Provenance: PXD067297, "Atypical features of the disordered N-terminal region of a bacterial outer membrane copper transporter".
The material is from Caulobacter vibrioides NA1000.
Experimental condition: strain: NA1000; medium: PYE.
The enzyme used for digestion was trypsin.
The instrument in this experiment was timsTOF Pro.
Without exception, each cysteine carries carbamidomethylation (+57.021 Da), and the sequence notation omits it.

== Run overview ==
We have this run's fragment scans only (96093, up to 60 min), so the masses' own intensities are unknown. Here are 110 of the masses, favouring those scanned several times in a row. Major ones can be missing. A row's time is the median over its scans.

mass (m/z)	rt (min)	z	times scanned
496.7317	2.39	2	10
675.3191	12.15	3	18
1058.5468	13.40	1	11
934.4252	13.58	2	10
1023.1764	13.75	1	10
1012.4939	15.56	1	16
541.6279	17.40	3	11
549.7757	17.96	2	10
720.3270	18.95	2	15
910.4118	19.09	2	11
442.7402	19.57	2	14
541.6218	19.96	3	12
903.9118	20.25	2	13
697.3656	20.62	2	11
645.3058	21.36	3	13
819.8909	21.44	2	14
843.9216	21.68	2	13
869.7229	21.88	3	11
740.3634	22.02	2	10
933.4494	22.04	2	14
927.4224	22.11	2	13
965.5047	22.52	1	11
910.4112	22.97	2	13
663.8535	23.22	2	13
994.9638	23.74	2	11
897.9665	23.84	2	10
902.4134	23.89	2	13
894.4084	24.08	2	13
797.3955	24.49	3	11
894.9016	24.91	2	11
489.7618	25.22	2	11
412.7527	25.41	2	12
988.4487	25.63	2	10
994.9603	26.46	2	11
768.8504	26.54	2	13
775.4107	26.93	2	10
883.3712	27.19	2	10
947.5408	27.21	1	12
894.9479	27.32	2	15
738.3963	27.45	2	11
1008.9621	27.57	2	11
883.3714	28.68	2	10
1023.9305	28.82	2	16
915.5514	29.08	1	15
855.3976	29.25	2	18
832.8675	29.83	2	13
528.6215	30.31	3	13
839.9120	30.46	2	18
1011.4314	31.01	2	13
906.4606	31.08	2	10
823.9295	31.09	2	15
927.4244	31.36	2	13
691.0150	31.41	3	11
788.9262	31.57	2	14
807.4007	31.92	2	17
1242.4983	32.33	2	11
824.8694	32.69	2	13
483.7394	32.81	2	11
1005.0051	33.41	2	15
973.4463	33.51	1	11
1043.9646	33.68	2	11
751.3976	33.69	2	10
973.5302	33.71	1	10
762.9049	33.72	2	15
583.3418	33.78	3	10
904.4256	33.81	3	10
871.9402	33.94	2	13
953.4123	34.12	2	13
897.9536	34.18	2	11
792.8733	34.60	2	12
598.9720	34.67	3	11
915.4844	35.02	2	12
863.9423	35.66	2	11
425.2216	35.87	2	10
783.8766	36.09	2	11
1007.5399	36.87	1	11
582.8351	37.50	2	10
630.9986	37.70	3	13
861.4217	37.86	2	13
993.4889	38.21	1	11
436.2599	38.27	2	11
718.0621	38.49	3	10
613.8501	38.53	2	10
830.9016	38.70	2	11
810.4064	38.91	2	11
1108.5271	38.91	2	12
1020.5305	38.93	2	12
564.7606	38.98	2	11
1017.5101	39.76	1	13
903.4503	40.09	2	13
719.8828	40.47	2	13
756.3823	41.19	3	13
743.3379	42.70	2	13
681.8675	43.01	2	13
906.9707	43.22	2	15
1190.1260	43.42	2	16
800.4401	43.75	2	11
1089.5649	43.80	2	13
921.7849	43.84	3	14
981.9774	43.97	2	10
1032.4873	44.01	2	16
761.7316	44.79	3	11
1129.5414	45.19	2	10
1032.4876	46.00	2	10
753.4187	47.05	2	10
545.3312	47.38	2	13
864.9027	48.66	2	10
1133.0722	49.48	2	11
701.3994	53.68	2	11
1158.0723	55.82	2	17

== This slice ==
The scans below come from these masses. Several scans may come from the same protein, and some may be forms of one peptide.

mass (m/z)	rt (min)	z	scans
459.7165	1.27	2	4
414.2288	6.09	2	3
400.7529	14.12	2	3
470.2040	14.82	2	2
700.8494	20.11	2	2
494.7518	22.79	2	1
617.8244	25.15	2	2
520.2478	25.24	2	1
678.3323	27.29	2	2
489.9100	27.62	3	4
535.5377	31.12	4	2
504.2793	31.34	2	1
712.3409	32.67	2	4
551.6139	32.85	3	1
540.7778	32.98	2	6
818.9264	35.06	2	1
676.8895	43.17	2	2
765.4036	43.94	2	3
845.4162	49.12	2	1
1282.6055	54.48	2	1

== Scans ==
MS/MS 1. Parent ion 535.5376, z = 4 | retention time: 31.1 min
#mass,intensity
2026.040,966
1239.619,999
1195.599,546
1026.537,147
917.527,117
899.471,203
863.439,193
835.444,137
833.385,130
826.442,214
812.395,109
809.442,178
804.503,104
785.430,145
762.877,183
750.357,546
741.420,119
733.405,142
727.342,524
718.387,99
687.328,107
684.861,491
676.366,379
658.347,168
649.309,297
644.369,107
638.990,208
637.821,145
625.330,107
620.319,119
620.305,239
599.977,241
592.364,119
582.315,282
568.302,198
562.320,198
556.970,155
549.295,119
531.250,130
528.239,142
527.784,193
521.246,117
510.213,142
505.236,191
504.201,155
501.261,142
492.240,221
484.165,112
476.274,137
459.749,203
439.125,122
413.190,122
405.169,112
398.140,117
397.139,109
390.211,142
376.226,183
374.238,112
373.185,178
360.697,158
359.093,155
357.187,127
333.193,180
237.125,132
Identified fragments: 333.193 is y3, 390.211 is y4, 649.309 is y6, 750.357 is y7, 863.439 is y8, 1239.619 is y12, 620.319 is y12^2, 556.970 is y16^3, 899.471 is y17^2, 599.977 is y17^3, 2026.040 is y19, 373.185 is y4-NH3, 492.240 is y9-NH3^2, 826.442 is y16-NH3^2
Match: ILDETSLKPAAHLTCVGASR - 90%

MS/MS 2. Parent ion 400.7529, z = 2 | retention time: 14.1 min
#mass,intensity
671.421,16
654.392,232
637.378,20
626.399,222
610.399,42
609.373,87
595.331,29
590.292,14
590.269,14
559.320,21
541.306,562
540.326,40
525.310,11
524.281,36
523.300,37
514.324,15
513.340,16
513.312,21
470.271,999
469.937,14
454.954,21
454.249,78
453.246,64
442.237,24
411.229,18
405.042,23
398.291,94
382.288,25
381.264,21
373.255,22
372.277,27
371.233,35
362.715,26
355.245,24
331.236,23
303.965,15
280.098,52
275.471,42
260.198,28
Identified fragments: 260.198 is y2, 331.236 is y3, 355.245 is b3, 470.271 is b4, 541.306 is b5, 654.392 is b6, 453.246 is b4-NH3, 523.300 is b5-H2O, 524.281 is b5-NH3, 637.378 is b6-NH3, 513.312 is a5, 626.399 is a6
Match: RVVDALK - 80%; else another sequence or form - 20%

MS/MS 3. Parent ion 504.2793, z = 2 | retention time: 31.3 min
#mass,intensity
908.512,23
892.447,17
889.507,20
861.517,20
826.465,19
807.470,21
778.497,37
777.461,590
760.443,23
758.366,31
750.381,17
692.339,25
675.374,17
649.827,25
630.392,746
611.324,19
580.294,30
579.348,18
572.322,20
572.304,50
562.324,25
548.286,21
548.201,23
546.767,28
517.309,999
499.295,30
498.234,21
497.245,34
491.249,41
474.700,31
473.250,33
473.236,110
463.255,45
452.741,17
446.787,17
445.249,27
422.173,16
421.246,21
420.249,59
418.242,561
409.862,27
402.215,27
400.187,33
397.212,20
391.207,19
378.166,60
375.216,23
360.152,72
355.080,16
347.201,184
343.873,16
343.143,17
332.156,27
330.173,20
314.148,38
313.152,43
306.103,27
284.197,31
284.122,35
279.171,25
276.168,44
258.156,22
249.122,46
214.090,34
Identified fragments: 276.168 is y2, 347.201 is y3, 418.242 is y4, 517.309 is y5, 630.392 is y6, 777.461 is y7, 378.166 is b3, 491.249 is b4, 258.156 is y2-H2O, 330.173 is y3-NH3, 499.295 is y5-H2O, 760.443 is y7-NH3, 360.152 is b3-H2O, 473.236 is b4-H2O, 572.304 is b5-H2O, 463.255 is a4, 249.122 is int. TF, 284.197 is int. LVA
Match: ETFLVAATR - 99%

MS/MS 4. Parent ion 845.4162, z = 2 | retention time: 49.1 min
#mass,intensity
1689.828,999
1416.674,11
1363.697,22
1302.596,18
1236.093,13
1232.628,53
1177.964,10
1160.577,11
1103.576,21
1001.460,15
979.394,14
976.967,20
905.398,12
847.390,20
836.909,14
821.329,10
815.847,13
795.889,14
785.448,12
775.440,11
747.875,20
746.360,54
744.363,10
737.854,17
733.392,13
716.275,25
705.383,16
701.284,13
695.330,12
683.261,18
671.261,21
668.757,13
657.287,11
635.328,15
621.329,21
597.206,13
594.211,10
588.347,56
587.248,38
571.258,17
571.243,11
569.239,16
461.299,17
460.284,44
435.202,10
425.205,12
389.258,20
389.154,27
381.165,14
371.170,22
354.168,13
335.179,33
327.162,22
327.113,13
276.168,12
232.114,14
Identified fragments: 276.168 is y2, 389.258 is y3, 460.284 is y4, 588.347 is y5, 1103.576 is y9, 1232.628 is y10, 746.360 is y12^2, 327.162 is b3, 587.248 is b5, 737.854 is y12-NH3^2, 569.239 is b5-H2O, 836.909 is parent-NH3^2, 1689.828 is parent
Match: TPQMEESLWQAITR - 99%

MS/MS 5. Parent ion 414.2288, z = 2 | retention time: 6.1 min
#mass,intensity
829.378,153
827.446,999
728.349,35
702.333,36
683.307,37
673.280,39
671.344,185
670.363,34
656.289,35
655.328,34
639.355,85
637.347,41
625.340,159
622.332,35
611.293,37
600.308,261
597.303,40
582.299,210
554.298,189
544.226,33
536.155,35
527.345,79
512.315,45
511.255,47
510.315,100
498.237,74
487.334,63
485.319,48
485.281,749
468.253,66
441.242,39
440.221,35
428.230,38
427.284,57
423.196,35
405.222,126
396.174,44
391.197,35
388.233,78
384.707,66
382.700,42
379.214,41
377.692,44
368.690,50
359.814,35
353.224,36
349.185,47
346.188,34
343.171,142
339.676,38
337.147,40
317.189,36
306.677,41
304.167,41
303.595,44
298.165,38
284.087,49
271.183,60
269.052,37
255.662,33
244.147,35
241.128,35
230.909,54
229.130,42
Identified fragments: 317.189 is y3, 388.233 is y4, 485.281 is y5, 600.308 is y6, 343.171 is b3, 440.221 is b4, 511.255 is b5, 582.299 is b6, 229.130 is y2-NH3, 468.253 is y5-NH3, 423.196 is b4-NH3, 405.222 is parent-H2O^2, 827.446 is parent
Match: ARDPAAAR - 98%

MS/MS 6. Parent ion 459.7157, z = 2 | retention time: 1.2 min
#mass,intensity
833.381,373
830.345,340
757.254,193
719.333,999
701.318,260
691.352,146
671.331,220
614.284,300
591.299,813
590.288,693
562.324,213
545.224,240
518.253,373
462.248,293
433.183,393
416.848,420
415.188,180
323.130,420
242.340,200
Identified fragments: 590.288 is y5, 719.333 is y6, 701.318 is y6-H2O, 415.188 is y7-H2O^2
Match: AQEETNAR - 90%

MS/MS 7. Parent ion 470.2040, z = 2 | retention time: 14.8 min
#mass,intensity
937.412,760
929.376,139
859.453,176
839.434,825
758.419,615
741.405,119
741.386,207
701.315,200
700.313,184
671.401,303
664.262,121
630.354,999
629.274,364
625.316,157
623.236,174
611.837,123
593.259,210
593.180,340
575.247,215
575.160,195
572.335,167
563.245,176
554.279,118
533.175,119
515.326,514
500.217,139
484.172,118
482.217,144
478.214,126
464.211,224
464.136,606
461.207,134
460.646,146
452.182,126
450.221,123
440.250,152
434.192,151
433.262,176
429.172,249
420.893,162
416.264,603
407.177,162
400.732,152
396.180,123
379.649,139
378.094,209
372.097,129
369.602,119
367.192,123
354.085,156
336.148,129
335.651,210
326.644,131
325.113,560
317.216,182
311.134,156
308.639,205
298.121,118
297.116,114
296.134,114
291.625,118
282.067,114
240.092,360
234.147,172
Identified fragments: 297.116 is y5^2, 664.262 is y6, 478.214 is b4, 450.221 is a4, 461.207 is parent-H2O^2
Match: M(ox)KAMDDGR - 35%; else MKAM(ox)DDGR - 5%; else another sequence or form - 60%
The site of the modification is ambiguous.

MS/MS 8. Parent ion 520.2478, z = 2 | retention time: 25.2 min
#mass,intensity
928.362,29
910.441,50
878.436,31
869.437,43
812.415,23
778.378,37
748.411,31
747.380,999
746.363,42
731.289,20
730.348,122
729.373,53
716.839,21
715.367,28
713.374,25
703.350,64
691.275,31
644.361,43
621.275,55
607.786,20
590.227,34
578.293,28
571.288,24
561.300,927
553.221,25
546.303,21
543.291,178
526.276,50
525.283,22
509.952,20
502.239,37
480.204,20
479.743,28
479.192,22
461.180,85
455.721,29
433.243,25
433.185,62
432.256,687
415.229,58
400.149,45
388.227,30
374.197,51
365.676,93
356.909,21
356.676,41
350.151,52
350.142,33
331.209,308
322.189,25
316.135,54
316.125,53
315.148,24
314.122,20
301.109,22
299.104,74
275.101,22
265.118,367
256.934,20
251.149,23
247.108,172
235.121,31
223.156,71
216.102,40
Identified fragments: 331.209 is y3, 432.256 is y4, 561.300 is y5, 747.380 is y6, 374.197 is y6^2, 910.441 is y7, 455.721 is y7^2, 479.192 is b3, 415.229 is y4-NH3, 543.291 is y5-H2O, 729.373 is y6-H2O, 730.348 is y6-NH3, 365.676 is y6-NH3^2, 275.101 is b2-H2O, 461.180 is b3-H2O, 590.227 is b4-H2O, 691.275 is b5-H2O, 265.118 is a2, 350.151 is int. YW
Match: EYWETGVR - 99%
Apparently also in the isolation window: HIAFGYGPHTCIGK/3 at m/z 519.93, with 251.149 is b2, 322.189 is b3, 526.276 is b5, 578.293 is y5, 746.363 is b7

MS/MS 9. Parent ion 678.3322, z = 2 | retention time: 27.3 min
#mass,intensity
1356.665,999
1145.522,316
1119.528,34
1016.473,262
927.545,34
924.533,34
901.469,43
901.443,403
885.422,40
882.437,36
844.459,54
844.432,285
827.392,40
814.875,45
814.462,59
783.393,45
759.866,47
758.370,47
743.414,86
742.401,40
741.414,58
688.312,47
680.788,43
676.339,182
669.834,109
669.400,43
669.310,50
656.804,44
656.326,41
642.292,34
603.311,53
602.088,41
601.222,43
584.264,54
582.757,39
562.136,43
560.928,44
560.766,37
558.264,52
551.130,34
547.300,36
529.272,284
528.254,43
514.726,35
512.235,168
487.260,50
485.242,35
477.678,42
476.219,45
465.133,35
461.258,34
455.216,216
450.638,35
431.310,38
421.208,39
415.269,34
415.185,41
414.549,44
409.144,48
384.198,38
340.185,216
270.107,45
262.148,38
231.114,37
Identified fragments: 529.272 is y4, 676.339 is y5, 844.432 is y7, 901.443 is y8, 1016.473 is y9, 1145.522 is y10, 340.185 is b3, 455.216 is b4, 512.235 is b5, 827.392 is b8, 270.107 is int. DGP, 415.185 is int. IEDG
Match: PIEDGPAFPQER - 99%

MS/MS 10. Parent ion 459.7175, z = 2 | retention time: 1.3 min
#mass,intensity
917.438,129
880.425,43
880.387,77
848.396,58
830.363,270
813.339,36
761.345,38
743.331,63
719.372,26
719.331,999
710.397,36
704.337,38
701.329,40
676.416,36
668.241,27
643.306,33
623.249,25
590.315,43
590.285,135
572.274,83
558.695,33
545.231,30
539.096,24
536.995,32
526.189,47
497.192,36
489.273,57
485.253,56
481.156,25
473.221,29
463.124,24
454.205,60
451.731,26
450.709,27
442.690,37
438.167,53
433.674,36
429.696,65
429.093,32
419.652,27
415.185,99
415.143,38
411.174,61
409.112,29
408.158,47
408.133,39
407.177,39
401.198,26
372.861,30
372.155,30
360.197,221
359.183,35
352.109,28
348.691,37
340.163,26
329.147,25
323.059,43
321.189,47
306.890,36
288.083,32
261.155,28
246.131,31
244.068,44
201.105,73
Identified fragments: 360.197 is y3, 590.285 is y5, 719.331 is y6, 329.147 is b3, 572.274 is y5-H2O, 701.329 is y6-H2O, 830.363 is y7-NH3, 450.709 is parent-H2O^2
Match: AQEETNAR - 90%

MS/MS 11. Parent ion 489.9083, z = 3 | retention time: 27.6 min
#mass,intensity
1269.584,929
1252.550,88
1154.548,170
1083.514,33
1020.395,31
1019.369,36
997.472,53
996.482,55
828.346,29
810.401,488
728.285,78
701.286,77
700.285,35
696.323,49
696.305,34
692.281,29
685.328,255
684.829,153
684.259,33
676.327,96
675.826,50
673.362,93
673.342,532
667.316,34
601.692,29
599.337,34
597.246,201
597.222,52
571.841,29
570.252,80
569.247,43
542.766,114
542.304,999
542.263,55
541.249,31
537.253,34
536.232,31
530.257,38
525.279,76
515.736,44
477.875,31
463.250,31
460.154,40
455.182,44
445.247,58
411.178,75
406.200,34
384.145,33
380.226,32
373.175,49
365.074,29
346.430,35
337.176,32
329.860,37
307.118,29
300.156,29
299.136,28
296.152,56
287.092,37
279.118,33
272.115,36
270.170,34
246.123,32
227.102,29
Identified fragments: 445.247 is y4, 542.304 is y5, 673.342 is y6, 337.176 is y6^2, 810.401 is y7, 996.482 is y8, 1083.514 is y9, 542.263 is y9^2, 1154.548 is y10, 1269.584 is y11, 684.829 is y12^2, 525.279 is y5-NH3, 1252.550 is y11-NH3, 675.826 is y12-H2O^2, 373.175 is int. VDAS, 411.178 is int. SWH, 455.182 is int. WHM, 685.328 is y12^2+i
Match: VVDASWHMPAAQR - 99%

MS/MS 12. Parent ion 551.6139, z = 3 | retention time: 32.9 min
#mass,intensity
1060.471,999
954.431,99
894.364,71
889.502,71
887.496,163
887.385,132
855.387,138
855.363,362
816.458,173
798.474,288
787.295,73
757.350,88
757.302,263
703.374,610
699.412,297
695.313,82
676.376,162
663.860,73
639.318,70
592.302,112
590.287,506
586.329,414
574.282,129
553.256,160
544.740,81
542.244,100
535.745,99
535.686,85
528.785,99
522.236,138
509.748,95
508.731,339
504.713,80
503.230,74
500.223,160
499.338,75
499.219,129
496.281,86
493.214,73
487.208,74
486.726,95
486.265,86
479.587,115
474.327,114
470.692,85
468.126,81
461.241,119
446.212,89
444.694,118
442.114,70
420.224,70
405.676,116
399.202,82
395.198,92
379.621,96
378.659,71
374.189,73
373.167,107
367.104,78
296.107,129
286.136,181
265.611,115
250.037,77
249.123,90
Identified fragments: 586.329 is y6, 699.412 is y7, 798.474 is y8, 378.659 is b7^2, 855.363 is b8, 954.431 is b9
Match: AM(ox)GHEDVVVLDGGLPK - 90%

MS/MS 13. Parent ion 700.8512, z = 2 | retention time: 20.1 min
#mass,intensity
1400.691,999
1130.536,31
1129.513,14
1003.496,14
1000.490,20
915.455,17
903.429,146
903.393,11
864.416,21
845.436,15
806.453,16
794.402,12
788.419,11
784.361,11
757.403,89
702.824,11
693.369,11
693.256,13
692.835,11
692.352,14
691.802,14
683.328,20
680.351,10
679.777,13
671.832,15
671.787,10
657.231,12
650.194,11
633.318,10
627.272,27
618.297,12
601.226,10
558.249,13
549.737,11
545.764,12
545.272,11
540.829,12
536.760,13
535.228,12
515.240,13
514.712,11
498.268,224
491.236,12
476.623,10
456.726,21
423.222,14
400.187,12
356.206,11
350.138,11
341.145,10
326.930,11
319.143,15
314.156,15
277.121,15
Identified fragments: 498.268 is y4, 356.206 is b4, 788.419 is b8, 903.429 is b9, 1000.490 is b10, 1129.513 is b11, 1400.691 is parent
Match: AAGRFEGVDPEPR - 90%

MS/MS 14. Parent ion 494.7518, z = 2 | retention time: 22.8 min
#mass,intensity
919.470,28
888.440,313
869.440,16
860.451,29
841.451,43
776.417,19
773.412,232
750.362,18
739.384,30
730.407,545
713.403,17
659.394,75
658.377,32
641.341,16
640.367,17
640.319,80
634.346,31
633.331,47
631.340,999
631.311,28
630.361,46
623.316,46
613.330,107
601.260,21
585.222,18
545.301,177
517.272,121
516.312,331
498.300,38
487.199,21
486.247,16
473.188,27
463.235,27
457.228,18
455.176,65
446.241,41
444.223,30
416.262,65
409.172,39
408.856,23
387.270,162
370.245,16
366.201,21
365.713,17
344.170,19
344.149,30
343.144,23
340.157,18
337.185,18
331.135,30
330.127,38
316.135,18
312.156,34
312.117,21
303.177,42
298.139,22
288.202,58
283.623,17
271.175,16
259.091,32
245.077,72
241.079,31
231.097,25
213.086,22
Identified fragments: 288.202 is y2, 387.270 is y3, 516.312 is y4, 631.340 is y5, 730.407 is y6, 259.091 is b2, 473.188 is b4, 271.175 is y2-NH3, 370.245 is y3-NH3, 498.300 is y4-H2O, 613.330 is y5-H2O, 241.079 is b2-H2O, 455.176 is b4-H2O, 231.097 is a2, 245.077 is int. DE, 457.228 is int. DEVI
Match: EEVDEVIR - 99%
Apparently also in the isolation window: VDDLELQR/2 at m/z 494.26, with 303.177 is y2, 330.127 is b3, 416.262 is y3, 545.301 is y4, 773.412 is y6, 888.440 is y7

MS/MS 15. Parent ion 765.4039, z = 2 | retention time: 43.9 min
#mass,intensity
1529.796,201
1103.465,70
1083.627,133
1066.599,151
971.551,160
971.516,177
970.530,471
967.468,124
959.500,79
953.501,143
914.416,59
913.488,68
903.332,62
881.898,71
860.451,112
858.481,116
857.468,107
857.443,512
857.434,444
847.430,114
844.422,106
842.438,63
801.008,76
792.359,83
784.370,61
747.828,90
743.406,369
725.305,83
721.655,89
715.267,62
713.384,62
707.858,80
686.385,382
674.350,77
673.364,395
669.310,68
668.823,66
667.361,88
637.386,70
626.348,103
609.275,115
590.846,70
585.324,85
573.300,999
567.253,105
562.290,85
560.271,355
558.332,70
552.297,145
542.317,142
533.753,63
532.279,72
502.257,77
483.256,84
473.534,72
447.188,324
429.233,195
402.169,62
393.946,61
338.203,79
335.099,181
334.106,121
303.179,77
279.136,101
Identified fragments: 573.300 is y5, 686.385 is y6, 743.406 is y7, 857.443 is y8, 429.233 is y8^2, 970.530 is y9, 1083.627 is y10, 542.317 is y10^2, 334.106 is b3, 447.188 is b4, 560.271 is b5, 673.364 is b6, 844.422 is b8, 953.501 is y9-NH3, 1066.599 is y10-NH3, 532.279 is a5, 1529.796 is parent
Match: MSDILLNGLPTAER - 99%

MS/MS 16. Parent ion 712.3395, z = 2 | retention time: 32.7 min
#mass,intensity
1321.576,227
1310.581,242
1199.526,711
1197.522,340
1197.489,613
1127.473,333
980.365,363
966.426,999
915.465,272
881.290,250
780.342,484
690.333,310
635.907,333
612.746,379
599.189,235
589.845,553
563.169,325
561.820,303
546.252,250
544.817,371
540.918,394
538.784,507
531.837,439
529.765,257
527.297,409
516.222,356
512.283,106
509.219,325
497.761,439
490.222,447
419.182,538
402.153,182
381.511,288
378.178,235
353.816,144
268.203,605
Identified fragments: 378.178 is y3, 509.219 is y4, 780.342 is y7, 966.426 is y9, 1197.522 is y11, 1310.581 is y12, 915.465 is b9
Match: LIACSVAAEMCAK - 99%

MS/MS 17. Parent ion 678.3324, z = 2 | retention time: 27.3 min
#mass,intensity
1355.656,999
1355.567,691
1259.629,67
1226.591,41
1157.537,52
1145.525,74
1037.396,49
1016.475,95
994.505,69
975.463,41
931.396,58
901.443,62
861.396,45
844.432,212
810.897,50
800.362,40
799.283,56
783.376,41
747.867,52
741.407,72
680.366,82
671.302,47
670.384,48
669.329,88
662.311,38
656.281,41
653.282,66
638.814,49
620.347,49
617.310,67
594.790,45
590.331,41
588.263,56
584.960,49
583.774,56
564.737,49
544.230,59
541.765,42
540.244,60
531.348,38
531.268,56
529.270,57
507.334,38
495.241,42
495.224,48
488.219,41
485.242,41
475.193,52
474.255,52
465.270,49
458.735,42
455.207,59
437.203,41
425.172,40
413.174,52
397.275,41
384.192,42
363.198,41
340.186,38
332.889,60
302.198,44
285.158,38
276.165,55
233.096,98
The same precursor as scan 9 and at about the same time. Shared peaks include scan 9's b3, b4, y4, y7, y8, y9 and y10.
Identified fragments: 529.270 is y4, 844.432 is y7, 901.443 is y8, 1016.475 is y9, 1145.525 is y10, 340.186 is b3, 455.207 is b4, 437.203 is b4-H2O, 662.311 is b7-H2O, 669.329 is parent-H2O^2, 1355.656 is parent
Match: PIEDGPAFPQER - 85%; else another sequence or form - 15%

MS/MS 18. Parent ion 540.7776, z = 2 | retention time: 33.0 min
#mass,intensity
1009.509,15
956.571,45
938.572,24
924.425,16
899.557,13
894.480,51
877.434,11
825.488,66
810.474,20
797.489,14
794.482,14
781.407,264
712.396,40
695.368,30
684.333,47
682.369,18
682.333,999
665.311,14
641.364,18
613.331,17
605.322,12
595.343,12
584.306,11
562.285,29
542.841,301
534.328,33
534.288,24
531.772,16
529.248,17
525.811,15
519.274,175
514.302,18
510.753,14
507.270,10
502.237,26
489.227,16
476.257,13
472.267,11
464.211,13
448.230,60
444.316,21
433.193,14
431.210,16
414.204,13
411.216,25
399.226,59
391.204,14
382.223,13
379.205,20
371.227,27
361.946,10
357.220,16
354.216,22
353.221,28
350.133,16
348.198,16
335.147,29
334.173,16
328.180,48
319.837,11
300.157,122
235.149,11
Identified fragments: 335.147 is y2, 448.230 is y3, 519.274 is y4, 682.333 is y5, 781.407 is y6, 391.204 is y6^2, 894.480 is y7, 1009.509 is y8, 300.157 is b3, 399.226 is b4, 562.285 is b5, 431.210 is y3-NH3, 502.237 is y4-NH3, 665.311 is y5-NH3, 371.227 is a4, 534.288 is a5, 531.772 is parent-H2O^2, 334.173 is int. VYA
Match: ADLVYAICR - 99%

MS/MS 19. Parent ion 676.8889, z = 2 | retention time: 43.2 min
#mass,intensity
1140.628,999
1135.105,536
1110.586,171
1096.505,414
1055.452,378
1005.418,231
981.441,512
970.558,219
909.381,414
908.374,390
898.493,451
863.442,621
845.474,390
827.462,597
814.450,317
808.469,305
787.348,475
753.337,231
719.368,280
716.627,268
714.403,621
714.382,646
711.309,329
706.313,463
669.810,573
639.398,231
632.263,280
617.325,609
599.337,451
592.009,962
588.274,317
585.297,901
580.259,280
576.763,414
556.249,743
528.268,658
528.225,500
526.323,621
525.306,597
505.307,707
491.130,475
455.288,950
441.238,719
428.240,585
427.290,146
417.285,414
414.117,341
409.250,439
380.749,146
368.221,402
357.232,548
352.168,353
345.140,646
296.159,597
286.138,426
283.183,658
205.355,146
Identified fragments: 617.325 is y6, 714.382 is y7, 827.462 is y8, 898.493 is y9, 1140.628 is y11, 455.288 is b4, 526.323 is b5, 639.398 is b6, 441.238 is y9-NH3^2, 427.290 is a4
Match: IVELALPNELGGK - 90%

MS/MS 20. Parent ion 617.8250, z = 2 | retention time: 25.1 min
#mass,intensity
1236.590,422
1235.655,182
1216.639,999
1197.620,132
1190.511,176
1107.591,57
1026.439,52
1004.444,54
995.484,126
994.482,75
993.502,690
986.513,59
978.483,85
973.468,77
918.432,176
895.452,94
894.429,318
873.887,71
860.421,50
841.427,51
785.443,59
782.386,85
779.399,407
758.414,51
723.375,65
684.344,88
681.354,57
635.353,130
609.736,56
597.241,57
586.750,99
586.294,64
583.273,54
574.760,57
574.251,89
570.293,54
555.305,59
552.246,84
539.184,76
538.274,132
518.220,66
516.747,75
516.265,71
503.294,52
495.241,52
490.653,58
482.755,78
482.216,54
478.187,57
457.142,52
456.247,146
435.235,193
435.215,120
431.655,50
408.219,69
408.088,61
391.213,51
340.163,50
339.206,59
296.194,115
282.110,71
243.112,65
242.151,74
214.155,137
Identified fragments: 435.235 is y3, 635.353 is y5, 779.399 is y7, 894.429 is y8, 993.502 is y9, 242.151 is b2, 456.247 is b4, 583.273 is b6-NH3, 681.354 is b7-H2O, 214.155 is a2
Match: QIVDGSVTPYR - 99%

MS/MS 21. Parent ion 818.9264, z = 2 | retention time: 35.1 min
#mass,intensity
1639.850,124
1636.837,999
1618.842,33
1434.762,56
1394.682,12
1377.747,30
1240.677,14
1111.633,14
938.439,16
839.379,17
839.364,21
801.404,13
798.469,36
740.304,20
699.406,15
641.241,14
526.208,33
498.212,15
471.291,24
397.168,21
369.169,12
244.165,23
Relative to scan 12, the neutral mass is about 15.98 Da lighter. The peaks in common include that scan's y7 and y8. Shifted by that mass: that scan's b8 to 839.379, b9 to 938.439.
Identified fragments: 244.165 is y2, 471.291 is y5, 699.406 is y7, 798.469 is y8, 1111.633 is y11, 1240.677 is y12, 1377.747 is y13, 1434.762 is y14, 397.168 is b4, 526.208 is b5, 641.241 is b6, 740.304 is b7, 839.379 is b8, 938.439 is b9, 369.169 is a4, 498.212 is a5, 1636.837 is parent
Match: AMGHEDVVVLDGGLPK - 99%

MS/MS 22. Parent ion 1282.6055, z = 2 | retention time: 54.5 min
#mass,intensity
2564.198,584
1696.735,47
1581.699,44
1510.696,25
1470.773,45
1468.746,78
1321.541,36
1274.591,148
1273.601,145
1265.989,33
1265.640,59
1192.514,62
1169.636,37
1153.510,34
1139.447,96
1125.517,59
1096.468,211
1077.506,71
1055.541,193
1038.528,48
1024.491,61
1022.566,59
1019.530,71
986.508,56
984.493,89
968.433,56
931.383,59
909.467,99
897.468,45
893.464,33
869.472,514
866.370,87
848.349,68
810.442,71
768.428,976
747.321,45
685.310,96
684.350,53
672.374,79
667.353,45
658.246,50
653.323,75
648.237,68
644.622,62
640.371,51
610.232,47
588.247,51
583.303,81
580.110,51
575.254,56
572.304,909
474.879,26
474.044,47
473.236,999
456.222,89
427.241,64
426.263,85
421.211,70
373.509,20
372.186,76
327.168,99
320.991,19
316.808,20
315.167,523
Identified fragments: 315.167 is y3, 372.186 is y4, 473.236 is y5, 572.304 is y6, 768.428 is y8, 869.472 is y9, 984.493 is y10, 1055.541 is y11, 1468.746 is y15, 421.211 is b4, 866.370 is b8, 1096.468 is b10, 1265.640 is y14-NH3, 575.254 is b6-H2O, 848.349 is b8-H2O, 1321.541 is b12-H2O, 1273.601 is parent-H2O^2, 2564.198 is parent, 327.168 is int. TGPA
Match: SAVYDGSWTEWGGLADTPVVTGPAQ - 90%

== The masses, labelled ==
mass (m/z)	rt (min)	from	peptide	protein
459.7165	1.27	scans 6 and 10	AQEETNAR	GntR-family transcriptional regulator (A0A0H3CAZ4)
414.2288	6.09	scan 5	ARDPAAAR	GntR-family transcriptional regulator (A0A0H3CAZ4)
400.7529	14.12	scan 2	RVVDALK (uncertain)	GntR-family transcriptional regulator (A0A0H3CAZ4), if the peptide is right
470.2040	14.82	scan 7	M(ox)KAMDDGR (only a guess)	TetR-family transcriptional regulator (A0A0H3CCR9), if the peptide is right
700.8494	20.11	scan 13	AAGRFEGVDPEPR	3-mercaptopyruvate sulfurtransferase (A0A0H3C879)
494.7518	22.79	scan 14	EEVDEVIR	Methylenetetrahydrofolate reductase (A0A0H3C9A8)
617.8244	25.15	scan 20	QIVDGSVTPYR	histidine kinase (A0A0H3CB45)
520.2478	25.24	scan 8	EYWETGVR	Methylenetetrahydrofolate reductase (A0A0H3C9A8)
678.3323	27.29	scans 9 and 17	PIEDGPAFPQER	3-mercaptopyruvate sulfurtransferase (A0A0H3C879)
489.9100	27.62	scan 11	VVDASWHMPAAQR	3-mercaptopyruvate sulfurtransferase (A0A0H3C879)
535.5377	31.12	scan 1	ILDETSLKPAAHLTCVGASR	Methylenetetrahydrofolate reductase (A0A0H3C9A8)
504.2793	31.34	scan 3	ETFLVAATR	TetR-family transcriptional regulator (A0A0H3CCR9)
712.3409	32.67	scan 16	LIACSVAAEMCAK	Methylenetetrahydrofolate reductase (A0A0H3C9A8)
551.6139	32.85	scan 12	AM(ox)GHEDVVVLDGGLPK	3-mercaptopyruvate sulfurtransferase (A0A0H3C879)
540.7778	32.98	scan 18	ADLVYAICR	Methylenetetrahydrofolate reductase (A0A0H3C9A8)
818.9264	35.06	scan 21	AMGHEDVVVLDGGLPK	3-mercaptopyruvate sulfurtransferase (A0A0H3C879)
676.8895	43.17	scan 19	IVELALPNELGGK	histidine kinase (A0A0H3CB45)
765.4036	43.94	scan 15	MSDILLNGLPTAER	TetR-family transcriptional regulator (A0A0H3CCR9)
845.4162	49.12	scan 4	TPQMEESLWQAITR	Methylenetetrahydrofolate reductase (A0A0H3C9A8)
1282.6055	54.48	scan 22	SAVYDGSWTEWGGLADTPVVTGPAQ	3-mercaptopyruvate sulfurtransferase (A0A0H3C879)

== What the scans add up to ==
- Scans 1, 4, 8, 14, 16 and 18: 6 peptides of Methylenetetrahydrofolate reductase (CCNA_02224, A0A0H3C9A8). These scans cover residues 34-47, 77-112, 261-273 and 290-298 of its 314 residues.
- Scans 3 and 15: 2 peptides of TetR-family transcriptional regulator (CCNA_03296, A0A0H3CCR9). These scans cover residues 195-208 and 230-238 of its 411 residues. Scan 7 may belong here too.
- Scans 5, 6 and 10: 2 peptides of GntR-family transcriptional regulator (CCNA_02904, A0A0H3CAZ4). These scans cover residues 199-206 and 232-239 of its 249 residues. Scan 2 may belong here too.
- Scans 9, 11, 12, 13, 17, 21 and 22: 5 peptides of 3-mercaptopyruvate sulfurtransferase (CCNA_01492, A0A0H3C879). These scans cover residues 25-37, 111-126, 133-144, 177-189 and 261-285 of its 285 residues.
- Scans 19 and 20: 2 peptides of histidine kinase (CCNA_02637, A0A0H3CB45). These scans cover residues 202-212 and 295-307 of its 338 residues.